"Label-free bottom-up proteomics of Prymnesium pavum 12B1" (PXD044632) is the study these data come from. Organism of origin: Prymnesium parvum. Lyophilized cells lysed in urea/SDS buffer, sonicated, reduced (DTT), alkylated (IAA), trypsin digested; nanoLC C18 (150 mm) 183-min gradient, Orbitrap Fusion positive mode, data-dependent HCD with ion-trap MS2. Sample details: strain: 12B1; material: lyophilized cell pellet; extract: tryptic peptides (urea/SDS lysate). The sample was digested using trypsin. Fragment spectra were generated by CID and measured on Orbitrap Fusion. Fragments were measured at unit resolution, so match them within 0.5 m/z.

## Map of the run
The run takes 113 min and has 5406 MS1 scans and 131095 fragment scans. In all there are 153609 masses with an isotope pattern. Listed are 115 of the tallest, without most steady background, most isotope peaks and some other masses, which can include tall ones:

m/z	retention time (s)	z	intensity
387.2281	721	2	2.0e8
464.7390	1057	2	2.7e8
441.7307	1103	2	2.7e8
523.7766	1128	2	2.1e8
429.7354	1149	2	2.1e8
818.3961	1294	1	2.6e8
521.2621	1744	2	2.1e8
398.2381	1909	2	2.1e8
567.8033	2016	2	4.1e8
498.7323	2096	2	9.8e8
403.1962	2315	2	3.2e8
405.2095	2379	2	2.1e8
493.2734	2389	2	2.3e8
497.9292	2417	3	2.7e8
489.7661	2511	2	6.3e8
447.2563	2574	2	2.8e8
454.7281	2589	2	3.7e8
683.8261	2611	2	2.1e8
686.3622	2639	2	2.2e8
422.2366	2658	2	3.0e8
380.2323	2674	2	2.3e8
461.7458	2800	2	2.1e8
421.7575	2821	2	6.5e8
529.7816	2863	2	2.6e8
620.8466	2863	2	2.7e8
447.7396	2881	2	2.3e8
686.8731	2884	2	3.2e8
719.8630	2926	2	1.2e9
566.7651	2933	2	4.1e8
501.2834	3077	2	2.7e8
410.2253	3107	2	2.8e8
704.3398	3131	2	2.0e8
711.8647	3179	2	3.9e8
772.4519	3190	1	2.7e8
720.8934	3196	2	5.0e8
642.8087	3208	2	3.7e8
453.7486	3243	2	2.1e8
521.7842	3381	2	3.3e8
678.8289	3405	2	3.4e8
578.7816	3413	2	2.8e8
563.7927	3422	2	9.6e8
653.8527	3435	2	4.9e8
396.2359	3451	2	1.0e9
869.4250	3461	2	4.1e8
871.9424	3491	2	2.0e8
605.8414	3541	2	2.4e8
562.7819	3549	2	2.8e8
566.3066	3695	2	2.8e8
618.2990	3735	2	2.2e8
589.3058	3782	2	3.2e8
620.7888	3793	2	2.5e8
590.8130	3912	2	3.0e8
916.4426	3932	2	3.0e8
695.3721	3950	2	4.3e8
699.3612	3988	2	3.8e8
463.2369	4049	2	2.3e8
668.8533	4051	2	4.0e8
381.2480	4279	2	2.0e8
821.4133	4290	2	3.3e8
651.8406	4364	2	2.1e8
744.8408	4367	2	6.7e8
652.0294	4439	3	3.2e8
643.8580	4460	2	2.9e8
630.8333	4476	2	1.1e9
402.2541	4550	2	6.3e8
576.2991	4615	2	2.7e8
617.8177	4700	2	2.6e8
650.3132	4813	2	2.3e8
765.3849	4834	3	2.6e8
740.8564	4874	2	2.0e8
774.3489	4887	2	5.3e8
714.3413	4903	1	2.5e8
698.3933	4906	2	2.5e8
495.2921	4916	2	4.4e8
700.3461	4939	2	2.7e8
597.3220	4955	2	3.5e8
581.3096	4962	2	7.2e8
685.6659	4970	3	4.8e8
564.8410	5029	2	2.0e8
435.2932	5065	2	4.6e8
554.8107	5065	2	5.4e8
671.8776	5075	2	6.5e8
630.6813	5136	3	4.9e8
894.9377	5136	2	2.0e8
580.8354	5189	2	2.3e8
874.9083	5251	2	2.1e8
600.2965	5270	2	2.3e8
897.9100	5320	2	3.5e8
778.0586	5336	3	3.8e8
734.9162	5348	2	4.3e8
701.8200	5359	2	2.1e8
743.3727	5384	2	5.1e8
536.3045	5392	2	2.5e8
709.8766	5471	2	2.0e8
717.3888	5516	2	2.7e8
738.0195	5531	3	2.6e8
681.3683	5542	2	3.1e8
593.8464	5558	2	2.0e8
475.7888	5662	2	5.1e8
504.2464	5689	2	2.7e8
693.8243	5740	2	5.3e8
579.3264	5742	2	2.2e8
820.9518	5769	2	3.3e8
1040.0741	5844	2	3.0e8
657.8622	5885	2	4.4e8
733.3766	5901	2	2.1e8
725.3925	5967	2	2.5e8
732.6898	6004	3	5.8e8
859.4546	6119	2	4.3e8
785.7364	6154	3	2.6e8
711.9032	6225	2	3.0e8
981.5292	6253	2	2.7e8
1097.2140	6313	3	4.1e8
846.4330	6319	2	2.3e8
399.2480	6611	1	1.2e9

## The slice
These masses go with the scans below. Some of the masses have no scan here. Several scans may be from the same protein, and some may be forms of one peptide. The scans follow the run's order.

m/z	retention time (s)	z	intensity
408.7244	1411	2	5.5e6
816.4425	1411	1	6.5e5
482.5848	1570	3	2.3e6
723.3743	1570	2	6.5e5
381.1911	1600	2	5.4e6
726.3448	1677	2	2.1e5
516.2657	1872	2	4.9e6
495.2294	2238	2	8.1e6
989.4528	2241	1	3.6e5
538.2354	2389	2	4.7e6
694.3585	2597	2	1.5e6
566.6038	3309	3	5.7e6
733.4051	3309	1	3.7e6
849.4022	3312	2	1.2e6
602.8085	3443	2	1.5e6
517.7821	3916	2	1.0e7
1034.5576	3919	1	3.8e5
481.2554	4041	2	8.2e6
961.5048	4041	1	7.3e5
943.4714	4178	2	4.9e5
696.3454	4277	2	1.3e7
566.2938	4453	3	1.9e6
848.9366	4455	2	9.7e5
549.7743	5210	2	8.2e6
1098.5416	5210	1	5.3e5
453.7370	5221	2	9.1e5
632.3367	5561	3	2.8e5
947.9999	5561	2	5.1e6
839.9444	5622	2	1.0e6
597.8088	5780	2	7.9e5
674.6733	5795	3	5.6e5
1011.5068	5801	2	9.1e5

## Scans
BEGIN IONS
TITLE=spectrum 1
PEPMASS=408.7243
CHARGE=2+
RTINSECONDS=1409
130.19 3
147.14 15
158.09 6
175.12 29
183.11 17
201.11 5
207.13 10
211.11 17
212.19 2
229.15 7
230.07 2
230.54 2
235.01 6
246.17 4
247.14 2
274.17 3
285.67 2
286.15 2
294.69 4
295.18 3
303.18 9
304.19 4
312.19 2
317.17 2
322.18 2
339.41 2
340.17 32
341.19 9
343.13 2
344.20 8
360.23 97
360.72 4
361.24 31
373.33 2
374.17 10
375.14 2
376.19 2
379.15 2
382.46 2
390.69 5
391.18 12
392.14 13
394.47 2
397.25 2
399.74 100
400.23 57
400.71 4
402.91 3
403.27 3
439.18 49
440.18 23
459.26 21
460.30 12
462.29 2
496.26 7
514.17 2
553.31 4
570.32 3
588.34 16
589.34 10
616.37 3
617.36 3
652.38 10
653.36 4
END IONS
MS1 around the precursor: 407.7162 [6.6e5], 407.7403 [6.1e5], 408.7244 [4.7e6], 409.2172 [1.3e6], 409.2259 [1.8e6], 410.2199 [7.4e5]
Assignment: EVEVGGVK
Match confidence: 0.99
Source protein: Glutathione reductase (AB1Y20_022870, A0AB34JC49)
Peaks accounted for: p-H2O(2+) at 399.74; y4 at 360.23; b4-H2O at 439.18; b3-H2O at 340.17; y5 at 459.26; b2-H2O at 211.11; y6 at 588.34; y1 at 147.14; b7-H2O at 652.38; y3 at 303.18; y7(2+) at 344.20; b5-H2O at 496.26; a2 at 201.11; b7-H2O iso1 at 653.36; y2 at 246.17; y6(2+) at 294.69; b6-H2O at 553.31; y6-H2O at 570.32; y1-NH3 at 130.19

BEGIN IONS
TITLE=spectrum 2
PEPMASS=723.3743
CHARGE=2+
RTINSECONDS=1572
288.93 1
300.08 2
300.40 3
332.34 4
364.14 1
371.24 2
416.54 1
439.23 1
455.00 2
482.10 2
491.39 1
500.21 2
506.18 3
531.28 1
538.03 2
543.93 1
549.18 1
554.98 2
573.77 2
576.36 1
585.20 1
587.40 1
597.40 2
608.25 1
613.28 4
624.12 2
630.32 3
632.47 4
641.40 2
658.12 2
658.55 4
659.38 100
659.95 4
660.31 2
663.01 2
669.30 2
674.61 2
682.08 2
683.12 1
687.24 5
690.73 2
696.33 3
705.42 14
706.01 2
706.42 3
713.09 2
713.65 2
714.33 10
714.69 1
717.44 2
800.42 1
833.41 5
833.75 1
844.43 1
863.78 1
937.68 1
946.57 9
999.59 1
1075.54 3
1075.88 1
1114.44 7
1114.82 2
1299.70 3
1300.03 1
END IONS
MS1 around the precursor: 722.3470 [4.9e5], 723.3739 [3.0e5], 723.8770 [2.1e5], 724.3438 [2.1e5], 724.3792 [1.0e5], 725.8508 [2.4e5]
Assignment: GELAEIKEEDGKK
Match confidence: 0.99
Source protein: Glutathione reductase (AB1Y20_022870, A0AB34JC49)
Peaks accounted for: y6 at 705.42; p-H2O(2+) at 714.33; y8 at 946.57; b10 at 1114.44; y6-H2O at 687.24; y7 at 833.41; y3 at 332.34; b6 at 613.28; b12 at 1299.70; b3 at 300.40; y9 at 1075.54; y11(2+) at 630.32

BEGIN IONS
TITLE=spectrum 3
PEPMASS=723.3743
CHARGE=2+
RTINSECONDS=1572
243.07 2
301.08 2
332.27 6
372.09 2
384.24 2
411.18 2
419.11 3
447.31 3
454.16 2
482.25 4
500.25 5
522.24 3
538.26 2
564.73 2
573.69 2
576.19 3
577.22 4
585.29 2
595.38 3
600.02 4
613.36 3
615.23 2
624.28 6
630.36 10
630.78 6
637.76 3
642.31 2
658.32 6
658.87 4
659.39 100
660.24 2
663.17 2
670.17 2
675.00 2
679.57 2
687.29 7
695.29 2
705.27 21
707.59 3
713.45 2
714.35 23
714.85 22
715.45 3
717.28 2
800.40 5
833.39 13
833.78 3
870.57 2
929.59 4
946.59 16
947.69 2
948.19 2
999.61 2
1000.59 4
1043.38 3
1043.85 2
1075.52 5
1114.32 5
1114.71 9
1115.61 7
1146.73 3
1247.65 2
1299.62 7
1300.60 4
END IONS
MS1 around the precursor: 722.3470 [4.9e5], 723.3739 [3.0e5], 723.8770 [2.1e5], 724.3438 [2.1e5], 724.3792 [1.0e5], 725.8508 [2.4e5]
Same precursor as scan 2 and at about the same time. The peaks in common include scan 2's b6, b12, y3, y6, y7, y8, y9 and y11(2+).
Assignment: GELAEIKEEDGKK
Match confidence: 0.99
Source protein: Glutathione reductase (AB1Y20_022870, A0AB34JC49)
Peaks accounted for: p-H2O(2+) at 714.35; y6 at 705.27; y8 at 946.59; y7 at 833.39; y11(2+) at 630.36; y6-H2O at 687.29; b12 at 1299.62; y3 at 332.27; y9 at 1075.52; b5 at 500.25; b12 iso1 at 1300.60; b5-H2O at 482.25; b6-H2O at 595.38; b6 at 613.36; y5 at 576.19; y4 at 447.31; y8 iso1 at 947.69; b8 at 870.57; a7 at 713.45

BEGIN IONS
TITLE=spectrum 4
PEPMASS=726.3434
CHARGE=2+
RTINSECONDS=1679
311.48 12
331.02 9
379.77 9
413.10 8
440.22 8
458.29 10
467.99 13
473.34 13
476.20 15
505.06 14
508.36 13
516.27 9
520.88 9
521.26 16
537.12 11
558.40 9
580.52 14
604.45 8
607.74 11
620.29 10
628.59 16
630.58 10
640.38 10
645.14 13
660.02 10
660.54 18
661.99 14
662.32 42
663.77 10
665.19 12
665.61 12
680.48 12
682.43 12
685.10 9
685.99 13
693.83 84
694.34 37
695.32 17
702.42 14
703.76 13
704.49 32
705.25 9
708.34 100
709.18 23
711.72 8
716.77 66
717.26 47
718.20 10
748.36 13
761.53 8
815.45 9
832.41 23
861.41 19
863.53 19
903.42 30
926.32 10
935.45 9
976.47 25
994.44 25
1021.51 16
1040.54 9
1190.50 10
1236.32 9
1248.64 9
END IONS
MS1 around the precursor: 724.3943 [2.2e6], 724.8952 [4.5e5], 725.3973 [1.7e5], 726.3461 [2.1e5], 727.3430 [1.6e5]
Assignment: (-17.03)-QAGATHAQLDNSAGK
Match confidence: 0.99
Source protein: Fibronectin type-III domain-containing protein (AB1Y20_018294, A0AB34JN21)
Peaks accounted for: p-H2O(2+) at 717.26; y7 at 704.49; y9 at 903.42; b10 at 976.47; y8 at 832.41; b9 at 861.41; a6 at 521.26; y5 at 476.20; b8 at 748.36; b7 at 620.29; b13 at 1248.64; y10 at 1040.54; y10(2+) at 520.88

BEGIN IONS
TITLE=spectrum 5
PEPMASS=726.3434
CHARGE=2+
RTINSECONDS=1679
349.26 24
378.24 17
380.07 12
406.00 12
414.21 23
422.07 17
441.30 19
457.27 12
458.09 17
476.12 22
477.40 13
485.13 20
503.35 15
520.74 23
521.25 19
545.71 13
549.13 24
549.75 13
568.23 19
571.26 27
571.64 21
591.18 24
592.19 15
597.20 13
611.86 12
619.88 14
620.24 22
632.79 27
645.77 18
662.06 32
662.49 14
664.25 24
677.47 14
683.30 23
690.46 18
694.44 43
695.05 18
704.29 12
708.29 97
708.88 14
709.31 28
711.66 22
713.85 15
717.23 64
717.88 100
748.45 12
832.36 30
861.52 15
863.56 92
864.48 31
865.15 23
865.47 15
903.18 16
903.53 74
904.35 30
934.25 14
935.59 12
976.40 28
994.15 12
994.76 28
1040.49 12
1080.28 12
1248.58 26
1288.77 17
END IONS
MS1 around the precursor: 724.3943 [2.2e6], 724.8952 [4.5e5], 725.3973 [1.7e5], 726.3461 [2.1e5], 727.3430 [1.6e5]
The same precursor as scan 4 and at about the same time. Shared peaks include scan 4's b10, b13, y5, y7, y8, y9, y10 and y10(2+).
Assignment: (-17.03)-QAGATHAQLDNSAGK
Match confidence: 0.99
Source protein: Fibronectin type-III domain-containing protein (AB1Y20_018294, A0AB34JN21)
Peaks accounted for: y9 at 903.53; p-H2O(2+) at 717.23; y9 iso1 at 904.35; y8 at 832.36; b10 at 976.40; y11(2+) at 571.26; b13 at 1248.58; b6 at 549.13; y6 at 591.18; y10(2+) at 520.74; y5 at 476.12; b7 at 620.24; a6 at 521.25; y5-H2O at 458.09; b9 at 861.52; b8 at 748.45; y10 at 1040.49; y7 at 704.29

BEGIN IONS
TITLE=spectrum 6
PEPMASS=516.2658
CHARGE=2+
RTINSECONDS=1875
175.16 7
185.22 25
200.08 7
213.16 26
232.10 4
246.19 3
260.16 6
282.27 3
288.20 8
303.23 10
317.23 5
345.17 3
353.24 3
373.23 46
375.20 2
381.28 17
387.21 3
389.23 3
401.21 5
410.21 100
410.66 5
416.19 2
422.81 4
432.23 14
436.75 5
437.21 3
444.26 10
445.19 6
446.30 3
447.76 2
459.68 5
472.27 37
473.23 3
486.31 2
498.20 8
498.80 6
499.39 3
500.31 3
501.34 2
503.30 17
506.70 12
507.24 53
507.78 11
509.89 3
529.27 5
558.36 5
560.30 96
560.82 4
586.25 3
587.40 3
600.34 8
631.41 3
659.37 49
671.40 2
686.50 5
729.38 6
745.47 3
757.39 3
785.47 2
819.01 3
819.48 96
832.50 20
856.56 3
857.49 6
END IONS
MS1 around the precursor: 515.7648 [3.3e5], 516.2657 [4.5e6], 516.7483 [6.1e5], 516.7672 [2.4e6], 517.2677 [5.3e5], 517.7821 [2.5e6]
Assignment: LVC(+57.02)VGAEQR
Match confidence: 0.99
Source protein: Glutathione reductase (AB1Y20_022870, A0AB34JC49)
Peaks accounted for: y7(2+) at 410.21; y7 at 819.48; y5 at 560.30; p-H2O(2+) at 507.24; y6 at 659.37; b3 at 373.23; b4 at 472.27; b2 at 213.16; a2 at 185.22; y4 at 503.30; y3 at 432.23; y2 at 303.23; a4 at 444.26; b6 at 600.34; y1 at 175.16; b7 at 729.38; b8 at 857.49; b5 at 529.27; a3 at 345.17; b4 iso1 at 473.23; y4-NH3 at 486.31

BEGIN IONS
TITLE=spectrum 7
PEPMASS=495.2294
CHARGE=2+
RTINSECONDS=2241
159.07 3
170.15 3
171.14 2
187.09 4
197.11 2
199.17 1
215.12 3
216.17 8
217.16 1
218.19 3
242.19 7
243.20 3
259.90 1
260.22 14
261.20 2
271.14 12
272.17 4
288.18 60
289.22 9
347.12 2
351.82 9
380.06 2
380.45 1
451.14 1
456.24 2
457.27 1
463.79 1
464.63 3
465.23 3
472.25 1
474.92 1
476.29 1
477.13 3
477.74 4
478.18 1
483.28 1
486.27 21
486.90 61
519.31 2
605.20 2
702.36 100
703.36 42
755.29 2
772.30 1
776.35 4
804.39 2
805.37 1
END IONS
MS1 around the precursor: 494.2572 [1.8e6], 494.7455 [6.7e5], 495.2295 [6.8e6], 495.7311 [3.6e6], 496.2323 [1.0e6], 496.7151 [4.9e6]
Assignment: WTPEEEAK
Match confidence: 0.99
Source protein: Uncharacterized protein (AB1Y20_000739, A0AB34K8W1)
Peaks accounted for: y6 at 702.36; b2 at 288.18; y6 iso1 at 703.36; p-H2O(2+) at 486.27; a2 at 260.22; b2-NH3 at 271.14; y6(2+) at 351.82; y2 at 218.19

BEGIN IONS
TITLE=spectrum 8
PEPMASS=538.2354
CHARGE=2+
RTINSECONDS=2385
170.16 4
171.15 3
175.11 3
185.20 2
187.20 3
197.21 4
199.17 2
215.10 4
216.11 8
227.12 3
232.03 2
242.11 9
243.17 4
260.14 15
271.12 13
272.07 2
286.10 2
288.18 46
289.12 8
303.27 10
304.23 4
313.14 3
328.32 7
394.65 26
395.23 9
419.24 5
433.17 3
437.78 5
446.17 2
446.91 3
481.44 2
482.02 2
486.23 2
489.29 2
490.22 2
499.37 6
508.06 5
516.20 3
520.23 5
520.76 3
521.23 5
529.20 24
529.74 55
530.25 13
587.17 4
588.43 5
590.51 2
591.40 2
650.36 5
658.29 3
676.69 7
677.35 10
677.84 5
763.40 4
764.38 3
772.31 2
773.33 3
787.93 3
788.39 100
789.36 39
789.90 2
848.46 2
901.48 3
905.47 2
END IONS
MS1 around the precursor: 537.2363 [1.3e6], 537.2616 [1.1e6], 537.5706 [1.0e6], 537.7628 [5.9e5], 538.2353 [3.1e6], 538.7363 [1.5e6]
Assignment: WTPEEEER
Match confidence: 0.85
Not ruled out: something unlisted [0.15]
Source protein: Uncharacterized protein (AB1Y20_000739, A0AB34K8W1)
Peaks accounted for: y6 at 788.39; b2 at 288.18; y6 iso1 at 789.36; y6(2+) at 394.65; p-H2O(2+) at 529.20; a2 at 260.14; b2-NH3 at 271.12; y1 at 175.11; b7 at 901.48; y3 at 433.17; b6 at 772.31

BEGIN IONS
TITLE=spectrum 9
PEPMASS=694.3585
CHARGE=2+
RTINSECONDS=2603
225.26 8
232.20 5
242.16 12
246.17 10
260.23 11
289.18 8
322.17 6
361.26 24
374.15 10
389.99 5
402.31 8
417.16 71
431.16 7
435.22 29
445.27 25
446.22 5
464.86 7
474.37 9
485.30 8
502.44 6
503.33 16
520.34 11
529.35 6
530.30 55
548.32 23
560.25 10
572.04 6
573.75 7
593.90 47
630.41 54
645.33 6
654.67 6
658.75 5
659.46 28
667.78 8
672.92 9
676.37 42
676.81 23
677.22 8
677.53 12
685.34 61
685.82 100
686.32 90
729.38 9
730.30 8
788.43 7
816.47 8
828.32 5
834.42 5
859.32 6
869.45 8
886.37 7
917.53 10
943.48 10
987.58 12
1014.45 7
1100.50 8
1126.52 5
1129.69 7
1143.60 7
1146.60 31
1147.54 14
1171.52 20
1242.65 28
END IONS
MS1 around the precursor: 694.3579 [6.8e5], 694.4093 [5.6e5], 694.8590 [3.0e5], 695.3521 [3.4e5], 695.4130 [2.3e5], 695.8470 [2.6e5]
Assignment: LQTQEETLAQAR
Match confidence: 0.99
Source protein: At4g15545-like C-terminal domain-containing protein (AB1Y20_017622, A0AB34JNP7)
Peaks accounted for: p-NH3(2+) at 686.32; p-H2O(2+) at 685.34; y10 at 1146.60; y6 at 659.46; y4 at 445.27; y10 iso1 at 1147.54; b2 at 242.16; y3 at 374.15; y2 at 246.17; y8 at 917.53; b8 at 943.48; b6 at 729.38; b2-NH3 at 225.26; b9 at 1014.45; y10-NH3 at 1129.69; y7 at 788.43; y10(2+) at 573.75; y4 iso1 at 446.22

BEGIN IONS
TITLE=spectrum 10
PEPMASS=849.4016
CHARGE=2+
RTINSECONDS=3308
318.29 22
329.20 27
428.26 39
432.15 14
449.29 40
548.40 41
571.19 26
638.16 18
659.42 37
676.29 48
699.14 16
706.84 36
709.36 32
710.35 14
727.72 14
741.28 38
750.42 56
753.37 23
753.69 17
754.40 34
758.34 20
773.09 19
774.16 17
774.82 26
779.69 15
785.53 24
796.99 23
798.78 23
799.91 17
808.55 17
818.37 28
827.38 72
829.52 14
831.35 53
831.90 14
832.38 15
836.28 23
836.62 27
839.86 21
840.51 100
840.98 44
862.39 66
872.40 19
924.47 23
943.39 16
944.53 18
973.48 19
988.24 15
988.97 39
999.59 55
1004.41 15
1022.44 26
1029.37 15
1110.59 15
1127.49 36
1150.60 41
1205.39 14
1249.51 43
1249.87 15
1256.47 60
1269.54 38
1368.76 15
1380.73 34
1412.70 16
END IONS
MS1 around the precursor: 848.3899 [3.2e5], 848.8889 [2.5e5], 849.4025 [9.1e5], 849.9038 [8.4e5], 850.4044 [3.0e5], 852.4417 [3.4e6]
Assignment: TPSGVEQHWQVMNGK
Match confidence: 0.99
Source protein: Uncharacterized protein (AB1Y20_000739, A0AB34K8W1)
Peaks accounted for: p-H2O(2+) at 840.51; y7 at 862.39; y10 at 1256.47; y13(2+) at 750.42; y8 at 999.59; y6 at 676.29; b11 at 1249.51; y5 at 548.40; b10 at 1150.60; y4 at 449.29; y12(2+) at 706.84; y9 at 1127.49; b12 at 1380.73; b8-H2O at 818.37; b6 at 571.19; b9 at 1022.44; b8 at 836.28; y3 at 318.29; y12 at 1412.70; b9-H2O at 1004.41; y9-NH3 at 1110.59; y4-NH3 or y7(2+) at 432.15

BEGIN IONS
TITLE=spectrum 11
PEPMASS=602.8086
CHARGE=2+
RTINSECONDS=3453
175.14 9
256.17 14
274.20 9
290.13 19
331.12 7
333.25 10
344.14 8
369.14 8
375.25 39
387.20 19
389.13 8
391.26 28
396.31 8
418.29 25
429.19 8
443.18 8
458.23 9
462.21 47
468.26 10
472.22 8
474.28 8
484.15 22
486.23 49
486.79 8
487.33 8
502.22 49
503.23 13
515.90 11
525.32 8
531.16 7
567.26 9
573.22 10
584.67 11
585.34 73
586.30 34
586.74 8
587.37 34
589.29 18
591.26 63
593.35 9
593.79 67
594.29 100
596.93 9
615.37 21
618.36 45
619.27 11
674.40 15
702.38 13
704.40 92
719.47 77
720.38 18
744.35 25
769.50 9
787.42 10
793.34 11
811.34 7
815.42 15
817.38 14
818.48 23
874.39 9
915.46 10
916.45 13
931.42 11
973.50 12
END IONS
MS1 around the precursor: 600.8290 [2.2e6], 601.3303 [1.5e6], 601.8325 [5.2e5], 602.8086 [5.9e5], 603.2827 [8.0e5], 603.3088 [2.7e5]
Assignment: SSVTQIDLADR
Match confidence: 0.95
Source protein: Protein kinase domain-containing protein (AB1Y20_001470, A0AB34K9N7)
Peaks accounted for: p-H2O(2+) at 594.29; b5-NH3 at 486.23; b4 at 375.25; y2 at 290.13; y5 at 589.29; b3-H2O at 256.17; y6 at 702.38; y9(2+) at 515.90; y8 at 931.42; b9 at 915.46; y1 or b2 at 175.14; b3 at 274.20; y4 at 474.28; y3-NH3 at 344.14

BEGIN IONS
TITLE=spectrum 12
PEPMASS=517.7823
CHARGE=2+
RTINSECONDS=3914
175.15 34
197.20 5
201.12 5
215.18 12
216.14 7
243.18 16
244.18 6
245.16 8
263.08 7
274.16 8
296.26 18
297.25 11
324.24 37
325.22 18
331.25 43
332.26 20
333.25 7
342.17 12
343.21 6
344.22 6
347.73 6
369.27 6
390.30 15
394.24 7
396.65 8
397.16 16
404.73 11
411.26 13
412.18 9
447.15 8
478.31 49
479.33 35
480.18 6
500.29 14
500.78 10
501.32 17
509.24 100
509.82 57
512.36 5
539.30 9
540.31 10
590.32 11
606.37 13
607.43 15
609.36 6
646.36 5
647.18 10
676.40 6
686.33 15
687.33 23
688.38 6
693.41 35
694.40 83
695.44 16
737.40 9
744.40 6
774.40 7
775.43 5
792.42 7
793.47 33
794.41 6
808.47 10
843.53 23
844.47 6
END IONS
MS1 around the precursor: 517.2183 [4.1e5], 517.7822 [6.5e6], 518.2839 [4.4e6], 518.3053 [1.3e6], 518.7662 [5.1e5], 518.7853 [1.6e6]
Assignment: ELVSQFGVR
Match confidence: 0.99
Source protein: Uncharacterized protein (AB1Y20_000739, A0AB34K8W1)
Peaks accounted for: p-H2O(2+) at 509.24; y4 at 478.31; y3 at 331.25; b3-H2O at 324.24; y6 at 693.41; y1 at 175.15; b6-NH3 at 687.33; b8-NH3 at 843.53; b2 at 243.18; b6-H2O at 686.33; y5 at 606.37; b4-H2O at 411.26; a2 at 215.18; b3 at 342.17; b5-NH3 at 540.31; b5-H2O at 539.30; y7(2+) at 396.65; y2 at 274.16; y7 at 792.42; y7-H2O at 774.40; b8-NH3 iso1 at 844.47; b7-NH3 at 744.40; b6-NH3 iso1 at 688.38

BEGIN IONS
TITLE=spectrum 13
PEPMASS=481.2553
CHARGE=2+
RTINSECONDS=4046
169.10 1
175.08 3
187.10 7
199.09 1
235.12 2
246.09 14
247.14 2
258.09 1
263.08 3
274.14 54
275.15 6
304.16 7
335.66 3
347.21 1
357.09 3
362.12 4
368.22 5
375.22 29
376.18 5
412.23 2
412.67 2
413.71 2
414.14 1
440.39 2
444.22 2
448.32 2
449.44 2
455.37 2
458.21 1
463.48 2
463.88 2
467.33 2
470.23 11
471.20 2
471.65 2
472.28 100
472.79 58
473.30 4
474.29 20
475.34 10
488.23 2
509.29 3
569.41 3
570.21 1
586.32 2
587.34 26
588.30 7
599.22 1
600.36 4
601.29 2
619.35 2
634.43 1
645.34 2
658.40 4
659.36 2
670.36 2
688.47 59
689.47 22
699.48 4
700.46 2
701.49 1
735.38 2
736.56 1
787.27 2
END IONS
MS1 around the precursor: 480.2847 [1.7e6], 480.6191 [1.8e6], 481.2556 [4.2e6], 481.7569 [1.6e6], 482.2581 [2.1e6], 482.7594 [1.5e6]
Assignment: SWTLVAER
Match confidence: 0.98
Source protein: Uncharacterized protein (AB1Y20_000739, A0AB34K8W1)
Peaks accounted for: p-H2O(2+) at 472.28; y6 at 688.47; b2 at 274.14; y3 or b3 at 375.22; y5 or b5 at 587.34; y6 iso1 at 689.47; y4 at 474.29; a2 at 246.09; b4-H2O at 470.23; y2 at 304.16; b6 at 658.40; y1 at 175.08; b4-H2O iso1 at 471.20; y6-H2O at 670.36; b4 at 488.23; b6 iso1 at 659.36

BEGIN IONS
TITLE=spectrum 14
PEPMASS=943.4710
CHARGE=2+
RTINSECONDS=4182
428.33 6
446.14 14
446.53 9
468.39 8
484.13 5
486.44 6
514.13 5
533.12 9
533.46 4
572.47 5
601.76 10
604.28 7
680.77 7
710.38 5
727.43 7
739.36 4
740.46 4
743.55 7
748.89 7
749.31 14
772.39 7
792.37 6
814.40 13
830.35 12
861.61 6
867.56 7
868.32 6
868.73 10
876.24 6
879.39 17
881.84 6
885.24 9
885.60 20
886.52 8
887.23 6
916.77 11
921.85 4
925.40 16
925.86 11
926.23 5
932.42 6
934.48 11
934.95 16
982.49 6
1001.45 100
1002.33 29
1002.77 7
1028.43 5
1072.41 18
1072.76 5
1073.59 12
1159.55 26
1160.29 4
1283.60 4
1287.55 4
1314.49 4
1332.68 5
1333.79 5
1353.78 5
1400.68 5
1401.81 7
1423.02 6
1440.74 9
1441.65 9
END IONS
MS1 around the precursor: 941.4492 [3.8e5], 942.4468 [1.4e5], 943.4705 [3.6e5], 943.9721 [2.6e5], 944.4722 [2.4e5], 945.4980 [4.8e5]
Assignment: LIMQLQSAPDGQASPSSR
Match confidence: 0.99
Source protein: Uncharacterized protein (AB1Y20_021871, A0AB34JMN6)
Peaks accounted for: y10 at 1001.45; y10 iso1 at 1002.33; y12 at 1159.55; b8 at 885.60; y11 at 1072.41; y4 at 446.14; b7 at 814.40; y16(2+) at 830.35; p-H2O(2+) at 934.48; b14 iso1 at 1441.65; b14 at 1440.74; y5 at 533.12; b8 iso1 at 886.52; b4-H2O at 468.39; b8-H2O at 867.56; y8-NH3 at 772.39; y6 at 604.28; b6 at 727.43; y4-H2O at 428.33; b9 at 982.49; b4 at 486.44; b13 at 1353.78; y14 at 1400.68; b6-NH3 at 710.38; y13 at 1287.55

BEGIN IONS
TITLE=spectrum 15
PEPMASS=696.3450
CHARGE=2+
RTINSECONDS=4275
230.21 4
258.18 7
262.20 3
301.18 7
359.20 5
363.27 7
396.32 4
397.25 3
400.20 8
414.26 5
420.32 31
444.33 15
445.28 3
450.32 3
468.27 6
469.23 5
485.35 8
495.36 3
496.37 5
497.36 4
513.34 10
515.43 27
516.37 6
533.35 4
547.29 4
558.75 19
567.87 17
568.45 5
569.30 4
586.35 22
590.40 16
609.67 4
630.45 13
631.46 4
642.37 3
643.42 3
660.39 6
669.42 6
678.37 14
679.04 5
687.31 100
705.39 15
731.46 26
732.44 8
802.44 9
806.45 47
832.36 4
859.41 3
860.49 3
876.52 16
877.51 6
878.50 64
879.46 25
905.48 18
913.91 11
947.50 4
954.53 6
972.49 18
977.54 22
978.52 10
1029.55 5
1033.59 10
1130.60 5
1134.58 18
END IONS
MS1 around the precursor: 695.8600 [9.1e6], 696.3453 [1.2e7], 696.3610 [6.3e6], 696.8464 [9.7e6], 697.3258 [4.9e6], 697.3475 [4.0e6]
Assignment: AWTQVTDGLGTSR
Match confidence: 0.99
Source protein: Uncharacterized protein (AB1Y20_000739, A0AB34K8W1)
Peaks accounted for: y8 at 806.45; y4 at 420.32; y5-H2O at 515.43; b5 at 586.35; b9 at 972.49; y11 at 1134.58; y9 at 905.48; y11(2+) at 567.87; y6 at 590.40; y9-H2O(2+) at 444.33; y7 at 705.39; y10 at 1033.59; b7 at 802.44; b2 at 258.18; y3 at 363.27; b6-H2O at 669.42; b9-H2O at 954.53; b10 at 1029.55; b3 at 359.20; b11 at 1130.60; y5 at 533.35; a2 at 230.21; y2 at 262.20; b8 at 859.41

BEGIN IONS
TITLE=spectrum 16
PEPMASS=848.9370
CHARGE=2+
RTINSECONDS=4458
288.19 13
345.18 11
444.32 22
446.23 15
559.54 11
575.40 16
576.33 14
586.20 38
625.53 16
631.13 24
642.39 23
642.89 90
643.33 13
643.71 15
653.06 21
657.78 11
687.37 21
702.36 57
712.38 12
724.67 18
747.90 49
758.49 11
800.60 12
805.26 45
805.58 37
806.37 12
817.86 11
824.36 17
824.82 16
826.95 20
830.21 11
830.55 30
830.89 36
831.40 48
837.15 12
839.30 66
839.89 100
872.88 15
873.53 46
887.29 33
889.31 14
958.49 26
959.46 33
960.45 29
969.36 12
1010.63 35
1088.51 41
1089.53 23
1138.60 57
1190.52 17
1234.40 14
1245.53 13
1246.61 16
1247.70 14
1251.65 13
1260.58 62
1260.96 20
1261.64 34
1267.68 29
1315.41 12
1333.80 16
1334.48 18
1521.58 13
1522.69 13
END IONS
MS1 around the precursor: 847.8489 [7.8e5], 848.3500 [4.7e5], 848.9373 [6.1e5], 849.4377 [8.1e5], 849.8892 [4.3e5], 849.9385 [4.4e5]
Assignment: TTAGVEQHWQILTGR
Match confidence: 0.99
Source protein: Uncharacterized protein (AB1Y20_000739, A0AB34K8W1)
Peaks accounted for: p-H2O(2+) at 839.89; y9 or b10 at 1138.60; y13(2+) at 747.90; y7 at 873.53; y8 at 1010.63; y10 at 1267.68; b7 or y6 at 687.37; b8 at 824.36; y10-H2O(2+) at 625.53; y4 at 446.23; b11 at 1251.65; y12(2+) at 712.38; y5 at 559.54

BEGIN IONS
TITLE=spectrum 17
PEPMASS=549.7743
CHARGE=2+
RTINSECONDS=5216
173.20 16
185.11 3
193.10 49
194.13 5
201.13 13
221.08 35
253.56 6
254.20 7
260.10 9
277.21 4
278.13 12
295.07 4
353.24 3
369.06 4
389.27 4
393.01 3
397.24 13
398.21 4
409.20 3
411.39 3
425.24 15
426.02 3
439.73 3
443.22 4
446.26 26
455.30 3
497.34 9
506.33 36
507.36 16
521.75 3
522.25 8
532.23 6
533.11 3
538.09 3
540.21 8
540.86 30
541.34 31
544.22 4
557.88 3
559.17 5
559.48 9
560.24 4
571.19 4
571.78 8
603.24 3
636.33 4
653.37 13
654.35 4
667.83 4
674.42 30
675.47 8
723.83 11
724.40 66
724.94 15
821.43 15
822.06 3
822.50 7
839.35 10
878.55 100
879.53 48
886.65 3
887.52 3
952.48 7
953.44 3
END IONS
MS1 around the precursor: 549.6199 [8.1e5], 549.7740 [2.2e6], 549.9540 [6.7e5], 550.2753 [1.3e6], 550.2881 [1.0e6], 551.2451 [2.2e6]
Assignment: GYGFDIGEIK
Match confidence: 0.99
Source protein: Glutathione reductase (AB1Y20_022870, A0AB34JC49)
Peaks accounted for: y8 at 878.55; a2 at 193.10; y8 iso1 at 879.53; b2 at 221.08; y6 at 674.42; p-H2O(2+) at 540.86; y4 at 446.26; y7 at 821.43; b4 at 425.24; b6 at 653.37; a4 at 397.24; b3 at 278.13; b8 at 839.35; y5 at 559.48; b3-H2O at 260.10; b5 at 540.21; b5-H2O at 522.25; y6 iso1 at 675.47; b9 at 952.48; b6 iso1 at 654.35; y3 at 389.27; y8(2+) at 439.73; b9 iso1 at 953.44

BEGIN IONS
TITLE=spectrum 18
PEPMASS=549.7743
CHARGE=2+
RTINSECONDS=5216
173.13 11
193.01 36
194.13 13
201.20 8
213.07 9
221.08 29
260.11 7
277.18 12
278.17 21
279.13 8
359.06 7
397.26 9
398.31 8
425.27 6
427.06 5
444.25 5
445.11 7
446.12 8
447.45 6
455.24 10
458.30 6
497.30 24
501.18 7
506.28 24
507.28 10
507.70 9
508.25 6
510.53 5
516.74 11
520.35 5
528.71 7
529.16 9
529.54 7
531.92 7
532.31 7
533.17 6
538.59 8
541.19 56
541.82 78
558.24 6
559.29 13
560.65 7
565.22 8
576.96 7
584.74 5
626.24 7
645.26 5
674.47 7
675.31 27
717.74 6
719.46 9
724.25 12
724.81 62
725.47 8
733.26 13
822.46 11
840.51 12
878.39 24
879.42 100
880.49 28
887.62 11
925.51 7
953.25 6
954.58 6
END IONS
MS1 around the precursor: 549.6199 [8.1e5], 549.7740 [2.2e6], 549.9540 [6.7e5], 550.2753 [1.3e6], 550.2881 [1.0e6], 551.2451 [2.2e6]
The same precursor as scan 17 and at about the same time. The peaks in common include scan 17's b2, b3, b4, y4, y5, y6 and y8.
Assignment: GYGFDIGEIK
Match confidence: 0.99
Source protein: Glutathione reductase (AB1Y20_022870, A0AB34JC49)
Peaks accounted for: a2 at 193.01; b2 at 221.08; y8 at 878.39; b3 at 278.17; y5 at 559.29; a4 at 397.26; y4 at 446.12; y6 at 674.47; b4 at 425.27

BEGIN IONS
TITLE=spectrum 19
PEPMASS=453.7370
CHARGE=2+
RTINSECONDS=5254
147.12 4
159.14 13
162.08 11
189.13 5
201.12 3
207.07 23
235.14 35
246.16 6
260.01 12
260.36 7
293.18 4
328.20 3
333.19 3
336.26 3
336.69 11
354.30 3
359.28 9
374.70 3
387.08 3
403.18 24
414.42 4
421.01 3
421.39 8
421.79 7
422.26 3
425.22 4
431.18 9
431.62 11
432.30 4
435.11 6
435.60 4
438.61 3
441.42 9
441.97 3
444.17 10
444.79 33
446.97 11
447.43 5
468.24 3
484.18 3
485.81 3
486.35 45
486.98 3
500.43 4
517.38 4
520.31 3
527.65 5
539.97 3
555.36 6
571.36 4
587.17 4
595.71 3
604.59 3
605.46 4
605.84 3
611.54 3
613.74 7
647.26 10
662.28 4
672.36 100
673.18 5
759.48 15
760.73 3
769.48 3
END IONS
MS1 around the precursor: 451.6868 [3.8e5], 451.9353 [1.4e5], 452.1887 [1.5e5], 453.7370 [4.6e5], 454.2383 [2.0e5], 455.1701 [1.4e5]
Assignment: FSWPEIK
Match confidence: 0.95
Source protein: Glutathione reductase (AB1Y20_022870, A0AB34JC49)
Peaks accounted for: y5 at 672.36; y4 at 486.35; b2 at 235.14; p-H2O(2+) at 444.79; b3-H2O at 403.18; a2 at 207.07; y6 at 759.48; W immonium at 159.14; y2 at 260.01; y5(2+) at 336.69; b5 at 647.26; y5 iso1 at 673.18; y1 at 147.12; y4-H2O at 468.24

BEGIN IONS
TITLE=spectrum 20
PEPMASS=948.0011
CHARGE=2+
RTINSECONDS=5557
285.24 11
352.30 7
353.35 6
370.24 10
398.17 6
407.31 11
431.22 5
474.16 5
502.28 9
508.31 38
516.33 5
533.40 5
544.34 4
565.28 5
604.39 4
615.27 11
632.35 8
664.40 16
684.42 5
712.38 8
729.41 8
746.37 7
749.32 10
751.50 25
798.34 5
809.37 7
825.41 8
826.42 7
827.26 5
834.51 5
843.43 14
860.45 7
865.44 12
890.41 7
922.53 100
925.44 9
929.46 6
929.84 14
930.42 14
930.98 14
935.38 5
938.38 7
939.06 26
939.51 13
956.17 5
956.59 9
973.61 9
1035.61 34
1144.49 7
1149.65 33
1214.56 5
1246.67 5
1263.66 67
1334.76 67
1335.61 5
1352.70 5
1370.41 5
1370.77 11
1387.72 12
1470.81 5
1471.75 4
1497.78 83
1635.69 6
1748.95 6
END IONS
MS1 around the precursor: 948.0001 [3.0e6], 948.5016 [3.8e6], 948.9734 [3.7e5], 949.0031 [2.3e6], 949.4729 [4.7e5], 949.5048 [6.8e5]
Assignment: LNGIYANNLGNSGVTFIK
Match confidence: 0.99
Source protein: Glutathione reductase (AB1Y20_022870, A0AB34JC49)
Peaks accounted for: y9 at 922.53; y14 at 1497.78; y12 at 1263.66; y13 at 1334.76; y4 at 508.31; y10 at 1035.61; y11 at 1149.65; p-H2O(2+) at 939.06; y7 at 751.50; y6 at 664.40; b8-NH3 at 843.43; b14 at 1387.72; y8 at 865.44; b6-NH3 at 615.27; b3 at 285.24; y3 at 407.31; b14-NH3 at 1370.77; a4 at 370.24; y14(2+) at 749.32; b9-NH3 at 956.59; b9 at 973.61; b7-NH3 at 729.41; b6 at 632.35; b8 at 860.45; b7 at 746.37; b11 at 1144.49; b17 at 1748.95; b4 at 398.17; b16 at 1635.69; a5 at 533.40; y16(2+) at 834.51; b15-H2O at 1470.81; b12-NH3 at 1214.56; y12-NH3 at 1246.67; y13 iso1 at 1335.61; b5-NH3 at 544.34; a6 at 604.39

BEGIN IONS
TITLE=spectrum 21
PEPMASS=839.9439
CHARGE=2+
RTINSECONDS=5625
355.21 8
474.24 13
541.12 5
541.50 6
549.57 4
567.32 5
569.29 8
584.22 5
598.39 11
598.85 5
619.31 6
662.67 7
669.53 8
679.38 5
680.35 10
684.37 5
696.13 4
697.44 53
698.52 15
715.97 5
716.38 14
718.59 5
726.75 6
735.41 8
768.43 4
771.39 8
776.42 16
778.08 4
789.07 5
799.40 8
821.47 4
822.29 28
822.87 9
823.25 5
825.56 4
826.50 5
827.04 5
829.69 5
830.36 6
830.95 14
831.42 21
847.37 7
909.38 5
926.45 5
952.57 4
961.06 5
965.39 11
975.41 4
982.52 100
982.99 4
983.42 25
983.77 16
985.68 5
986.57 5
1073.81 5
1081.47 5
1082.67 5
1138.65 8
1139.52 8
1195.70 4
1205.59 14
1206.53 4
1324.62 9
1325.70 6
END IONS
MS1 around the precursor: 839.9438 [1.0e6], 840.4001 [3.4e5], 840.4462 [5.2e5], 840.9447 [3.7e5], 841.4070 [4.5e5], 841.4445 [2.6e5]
Assignment: LIQWGVPNSPLPDSR
Match confidence: 0.99
Source protein: Protein kinase domain-containing protein (AB1Y20_001470, A0AB34K9N7)
Peaks accounted for: y9 at 982.52; b6 at 697.44; b7-H2O at 776.42; b6 iso1 at 698.52; p-H2O(2+) at 830.95; b11 at 1205.59; y4 at 474.24; b5 at 598.39; y9-NH3 at 965.39; b6-NH3 at 680.35; y12 at 1324.62; b3 at 355.21; y11 at 1138.65; y5-H2O at 569.29; y7 at 771.39; y12 iso1 at 1325.70; y6 at 684.37; b6-H2O at 679.38; b11 iso1 at 1206.53

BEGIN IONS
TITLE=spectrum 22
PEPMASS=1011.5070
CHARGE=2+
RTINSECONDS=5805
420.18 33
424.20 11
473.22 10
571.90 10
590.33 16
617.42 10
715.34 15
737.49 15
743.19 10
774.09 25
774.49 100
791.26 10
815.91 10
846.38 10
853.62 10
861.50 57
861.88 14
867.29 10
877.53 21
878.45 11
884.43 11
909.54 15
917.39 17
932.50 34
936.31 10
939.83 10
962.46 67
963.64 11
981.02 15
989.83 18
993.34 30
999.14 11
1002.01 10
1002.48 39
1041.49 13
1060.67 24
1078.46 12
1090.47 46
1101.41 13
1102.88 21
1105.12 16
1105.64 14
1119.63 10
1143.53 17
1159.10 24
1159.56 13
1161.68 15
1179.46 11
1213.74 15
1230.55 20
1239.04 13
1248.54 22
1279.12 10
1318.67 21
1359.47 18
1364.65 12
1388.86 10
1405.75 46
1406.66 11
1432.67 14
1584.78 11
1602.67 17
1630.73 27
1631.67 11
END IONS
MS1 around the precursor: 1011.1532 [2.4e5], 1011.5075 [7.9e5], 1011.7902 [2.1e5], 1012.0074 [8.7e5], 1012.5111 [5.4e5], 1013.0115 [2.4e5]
Assignment: IADFGLSDLQTSPSGLSGTR
Match confidence: 0.90
Source protein: Protein kinase domain-containing protein (AB1Y20_001470, A0AB34K9N7)
Peaks accounted for: y8 at 774.49; y10 at 962.46; y9 at 861.50; y14 at 1405.75; y11 at 1090.47; p-H2O(2+) at 1002.48; b9 at 932.50; y4 at 420.18; b10 at 1060.67; b12 at 1248.54; y13 at 1318.67; b12-H2O at 1230.55; b11-H2O at 1143.53; b16 at 1602.67; y6 at 590.33; b11 at 1161.68; b14 at 1432.67; y10 iso1 at 963.64; y14 iso1 at 1406.66; b16-H2O at 1584.78; b6 at 617.42; a8 at 791.26

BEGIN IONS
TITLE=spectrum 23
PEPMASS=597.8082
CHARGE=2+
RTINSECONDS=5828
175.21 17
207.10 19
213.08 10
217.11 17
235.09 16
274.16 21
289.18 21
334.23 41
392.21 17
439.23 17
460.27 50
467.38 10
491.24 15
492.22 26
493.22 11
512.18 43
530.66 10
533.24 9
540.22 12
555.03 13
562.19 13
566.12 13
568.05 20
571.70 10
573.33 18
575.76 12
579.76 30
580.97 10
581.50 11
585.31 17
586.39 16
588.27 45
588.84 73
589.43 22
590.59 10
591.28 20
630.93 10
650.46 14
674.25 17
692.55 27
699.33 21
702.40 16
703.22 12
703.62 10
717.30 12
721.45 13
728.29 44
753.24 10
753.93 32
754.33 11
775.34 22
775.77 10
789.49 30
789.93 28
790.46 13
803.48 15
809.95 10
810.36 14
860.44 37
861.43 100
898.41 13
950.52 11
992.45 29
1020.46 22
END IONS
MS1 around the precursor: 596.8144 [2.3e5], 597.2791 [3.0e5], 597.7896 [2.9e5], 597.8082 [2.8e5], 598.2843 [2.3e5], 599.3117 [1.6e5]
Assignment: no confident match

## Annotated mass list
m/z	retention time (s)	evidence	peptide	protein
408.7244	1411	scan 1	EVEVGGVK	Glutathione reductase (A0AB34JC49)
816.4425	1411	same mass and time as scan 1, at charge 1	EVEVGGVK	Glutathione reductase (A0AB34JC49)
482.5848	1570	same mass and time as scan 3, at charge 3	GELAEIKEEDGKK	Glutathione reductase (A0AB34JC49)
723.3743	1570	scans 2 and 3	GELAEIKEEDGKK	Glutathione reductase (A0AB34JC49)
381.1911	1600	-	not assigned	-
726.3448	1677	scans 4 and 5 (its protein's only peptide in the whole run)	(-17.03)-QAGATHAQLDNSAGK	Fibronectin type-III domain-containing protein (A0AB34JN21) (rests on one peptide)
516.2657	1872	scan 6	LVC(+57.02)VGAEQR	Glutathione reductase (A0AB34JC49)
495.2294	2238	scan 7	WTPEEEAK	Uncharacterized protein (A0AB34K8W1)
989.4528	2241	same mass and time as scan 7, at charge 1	WTPEEEAK	Uncharacterized protein (A0AB34K8W1)
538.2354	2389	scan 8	WTPEEEER	Uncharacterized protein (A0AB34K8W1)
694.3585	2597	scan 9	LQTQEETLAQAR	At4g15545-like C-terminal domain-containing protein (A0AB34JNP7)
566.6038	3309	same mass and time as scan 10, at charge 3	TPSGVEQHWQVMNGK	Uncharacterized protein (A0AB34K8W1)
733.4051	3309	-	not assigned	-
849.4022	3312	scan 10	TPSGVEQHWQVMNGK	Uncharacterized protein (A0AB34K8W1)
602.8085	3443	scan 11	SSVTQIDLADR	Protein kinase domain-containing protein (A0AB34K9N7)
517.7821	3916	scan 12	ELVSQFGVR	Uncharacterized protein (A0AB34K8W1)
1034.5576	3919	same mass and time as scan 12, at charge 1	ELVSQFGVR	Uncharacterized protein (A0AB34K8W1)
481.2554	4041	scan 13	SWTLVAER	Uncharacterized protein (A0AB34K8W1)
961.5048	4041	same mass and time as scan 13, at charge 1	SWTLVAER	Uncharacterized protein (A0AB34K8W1)
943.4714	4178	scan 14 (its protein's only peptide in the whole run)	LIMQLQSAPDGQASPSSR	Uncharacterized protein (A0AB34JMN6) (rests on one peptide)
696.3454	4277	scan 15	AWTQVTDGLGTSR	Uncharacterized protein (A0AB34K8W1)
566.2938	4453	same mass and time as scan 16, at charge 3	TTAGVEQHWQILTGR	Uncharacterized protein (A0AB34K8W1)
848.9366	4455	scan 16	TTAGVEQHWQILTGR	Uncharacterized protein (A0AB34K8W1)
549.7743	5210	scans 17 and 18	GYGFDIGEIK	Glutathione reductase (A0AB34JC49)
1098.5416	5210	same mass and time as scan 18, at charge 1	GYGFDIGEIK	Glutathione reductase (A0AB34JC49)
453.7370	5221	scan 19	FSWPEIK	Glutathione reductase (A0AB34JC49)
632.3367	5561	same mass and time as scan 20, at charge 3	LNGIYANNLGNSGVTFIK	Glutathione reductase (A0AB34JC49)
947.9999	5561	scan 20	LNGIYANNLGNSGVTFIK	Glutathione reductase (A0AB34JC49)
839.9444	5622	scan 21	LIQWGVPNSPLPDSR	Protein kinase domain-containing protein (A0AB34K9N7)
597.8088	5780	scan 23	not assigned	-
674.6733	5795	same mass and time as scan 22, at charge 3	IADFGLSDLQTSPSGLSGTR	Protein kinase domain-containing protein (A0AB34K9N7)
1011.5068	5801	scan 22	IADFGLSDLQTSPSGLSGTR	Protein kinase domain-containing protein (A0AB34K9N7)

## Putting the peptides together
- Scans 1, 2, 3, 6, 17, 18, 19 and 20: 6 peptides of Glutathione reductase (AB1Y20_022870, A0AB34JC49). These scans cover residues 104-120, 130-147, 157-164, 263-275 and 435-443 of its 505 residues.
- Scans 7, 8, 10, 12, 13, 15 and 16: 7 peptides of Uncharacterized protein (AB1Y20_000739, A0AB34K8W1). These scans cover residues 61-68, 80-87, 168-175, 178-214 and 314-328 of its 435 residues.
- Scans 11, 21 and 22: 3 peptides of Protein kinase domain-containing protein (AB1Y20_001470, A0AB34K9N7). These scans cover residues 224-243, 299-313 and 353-363 of its 515 residues.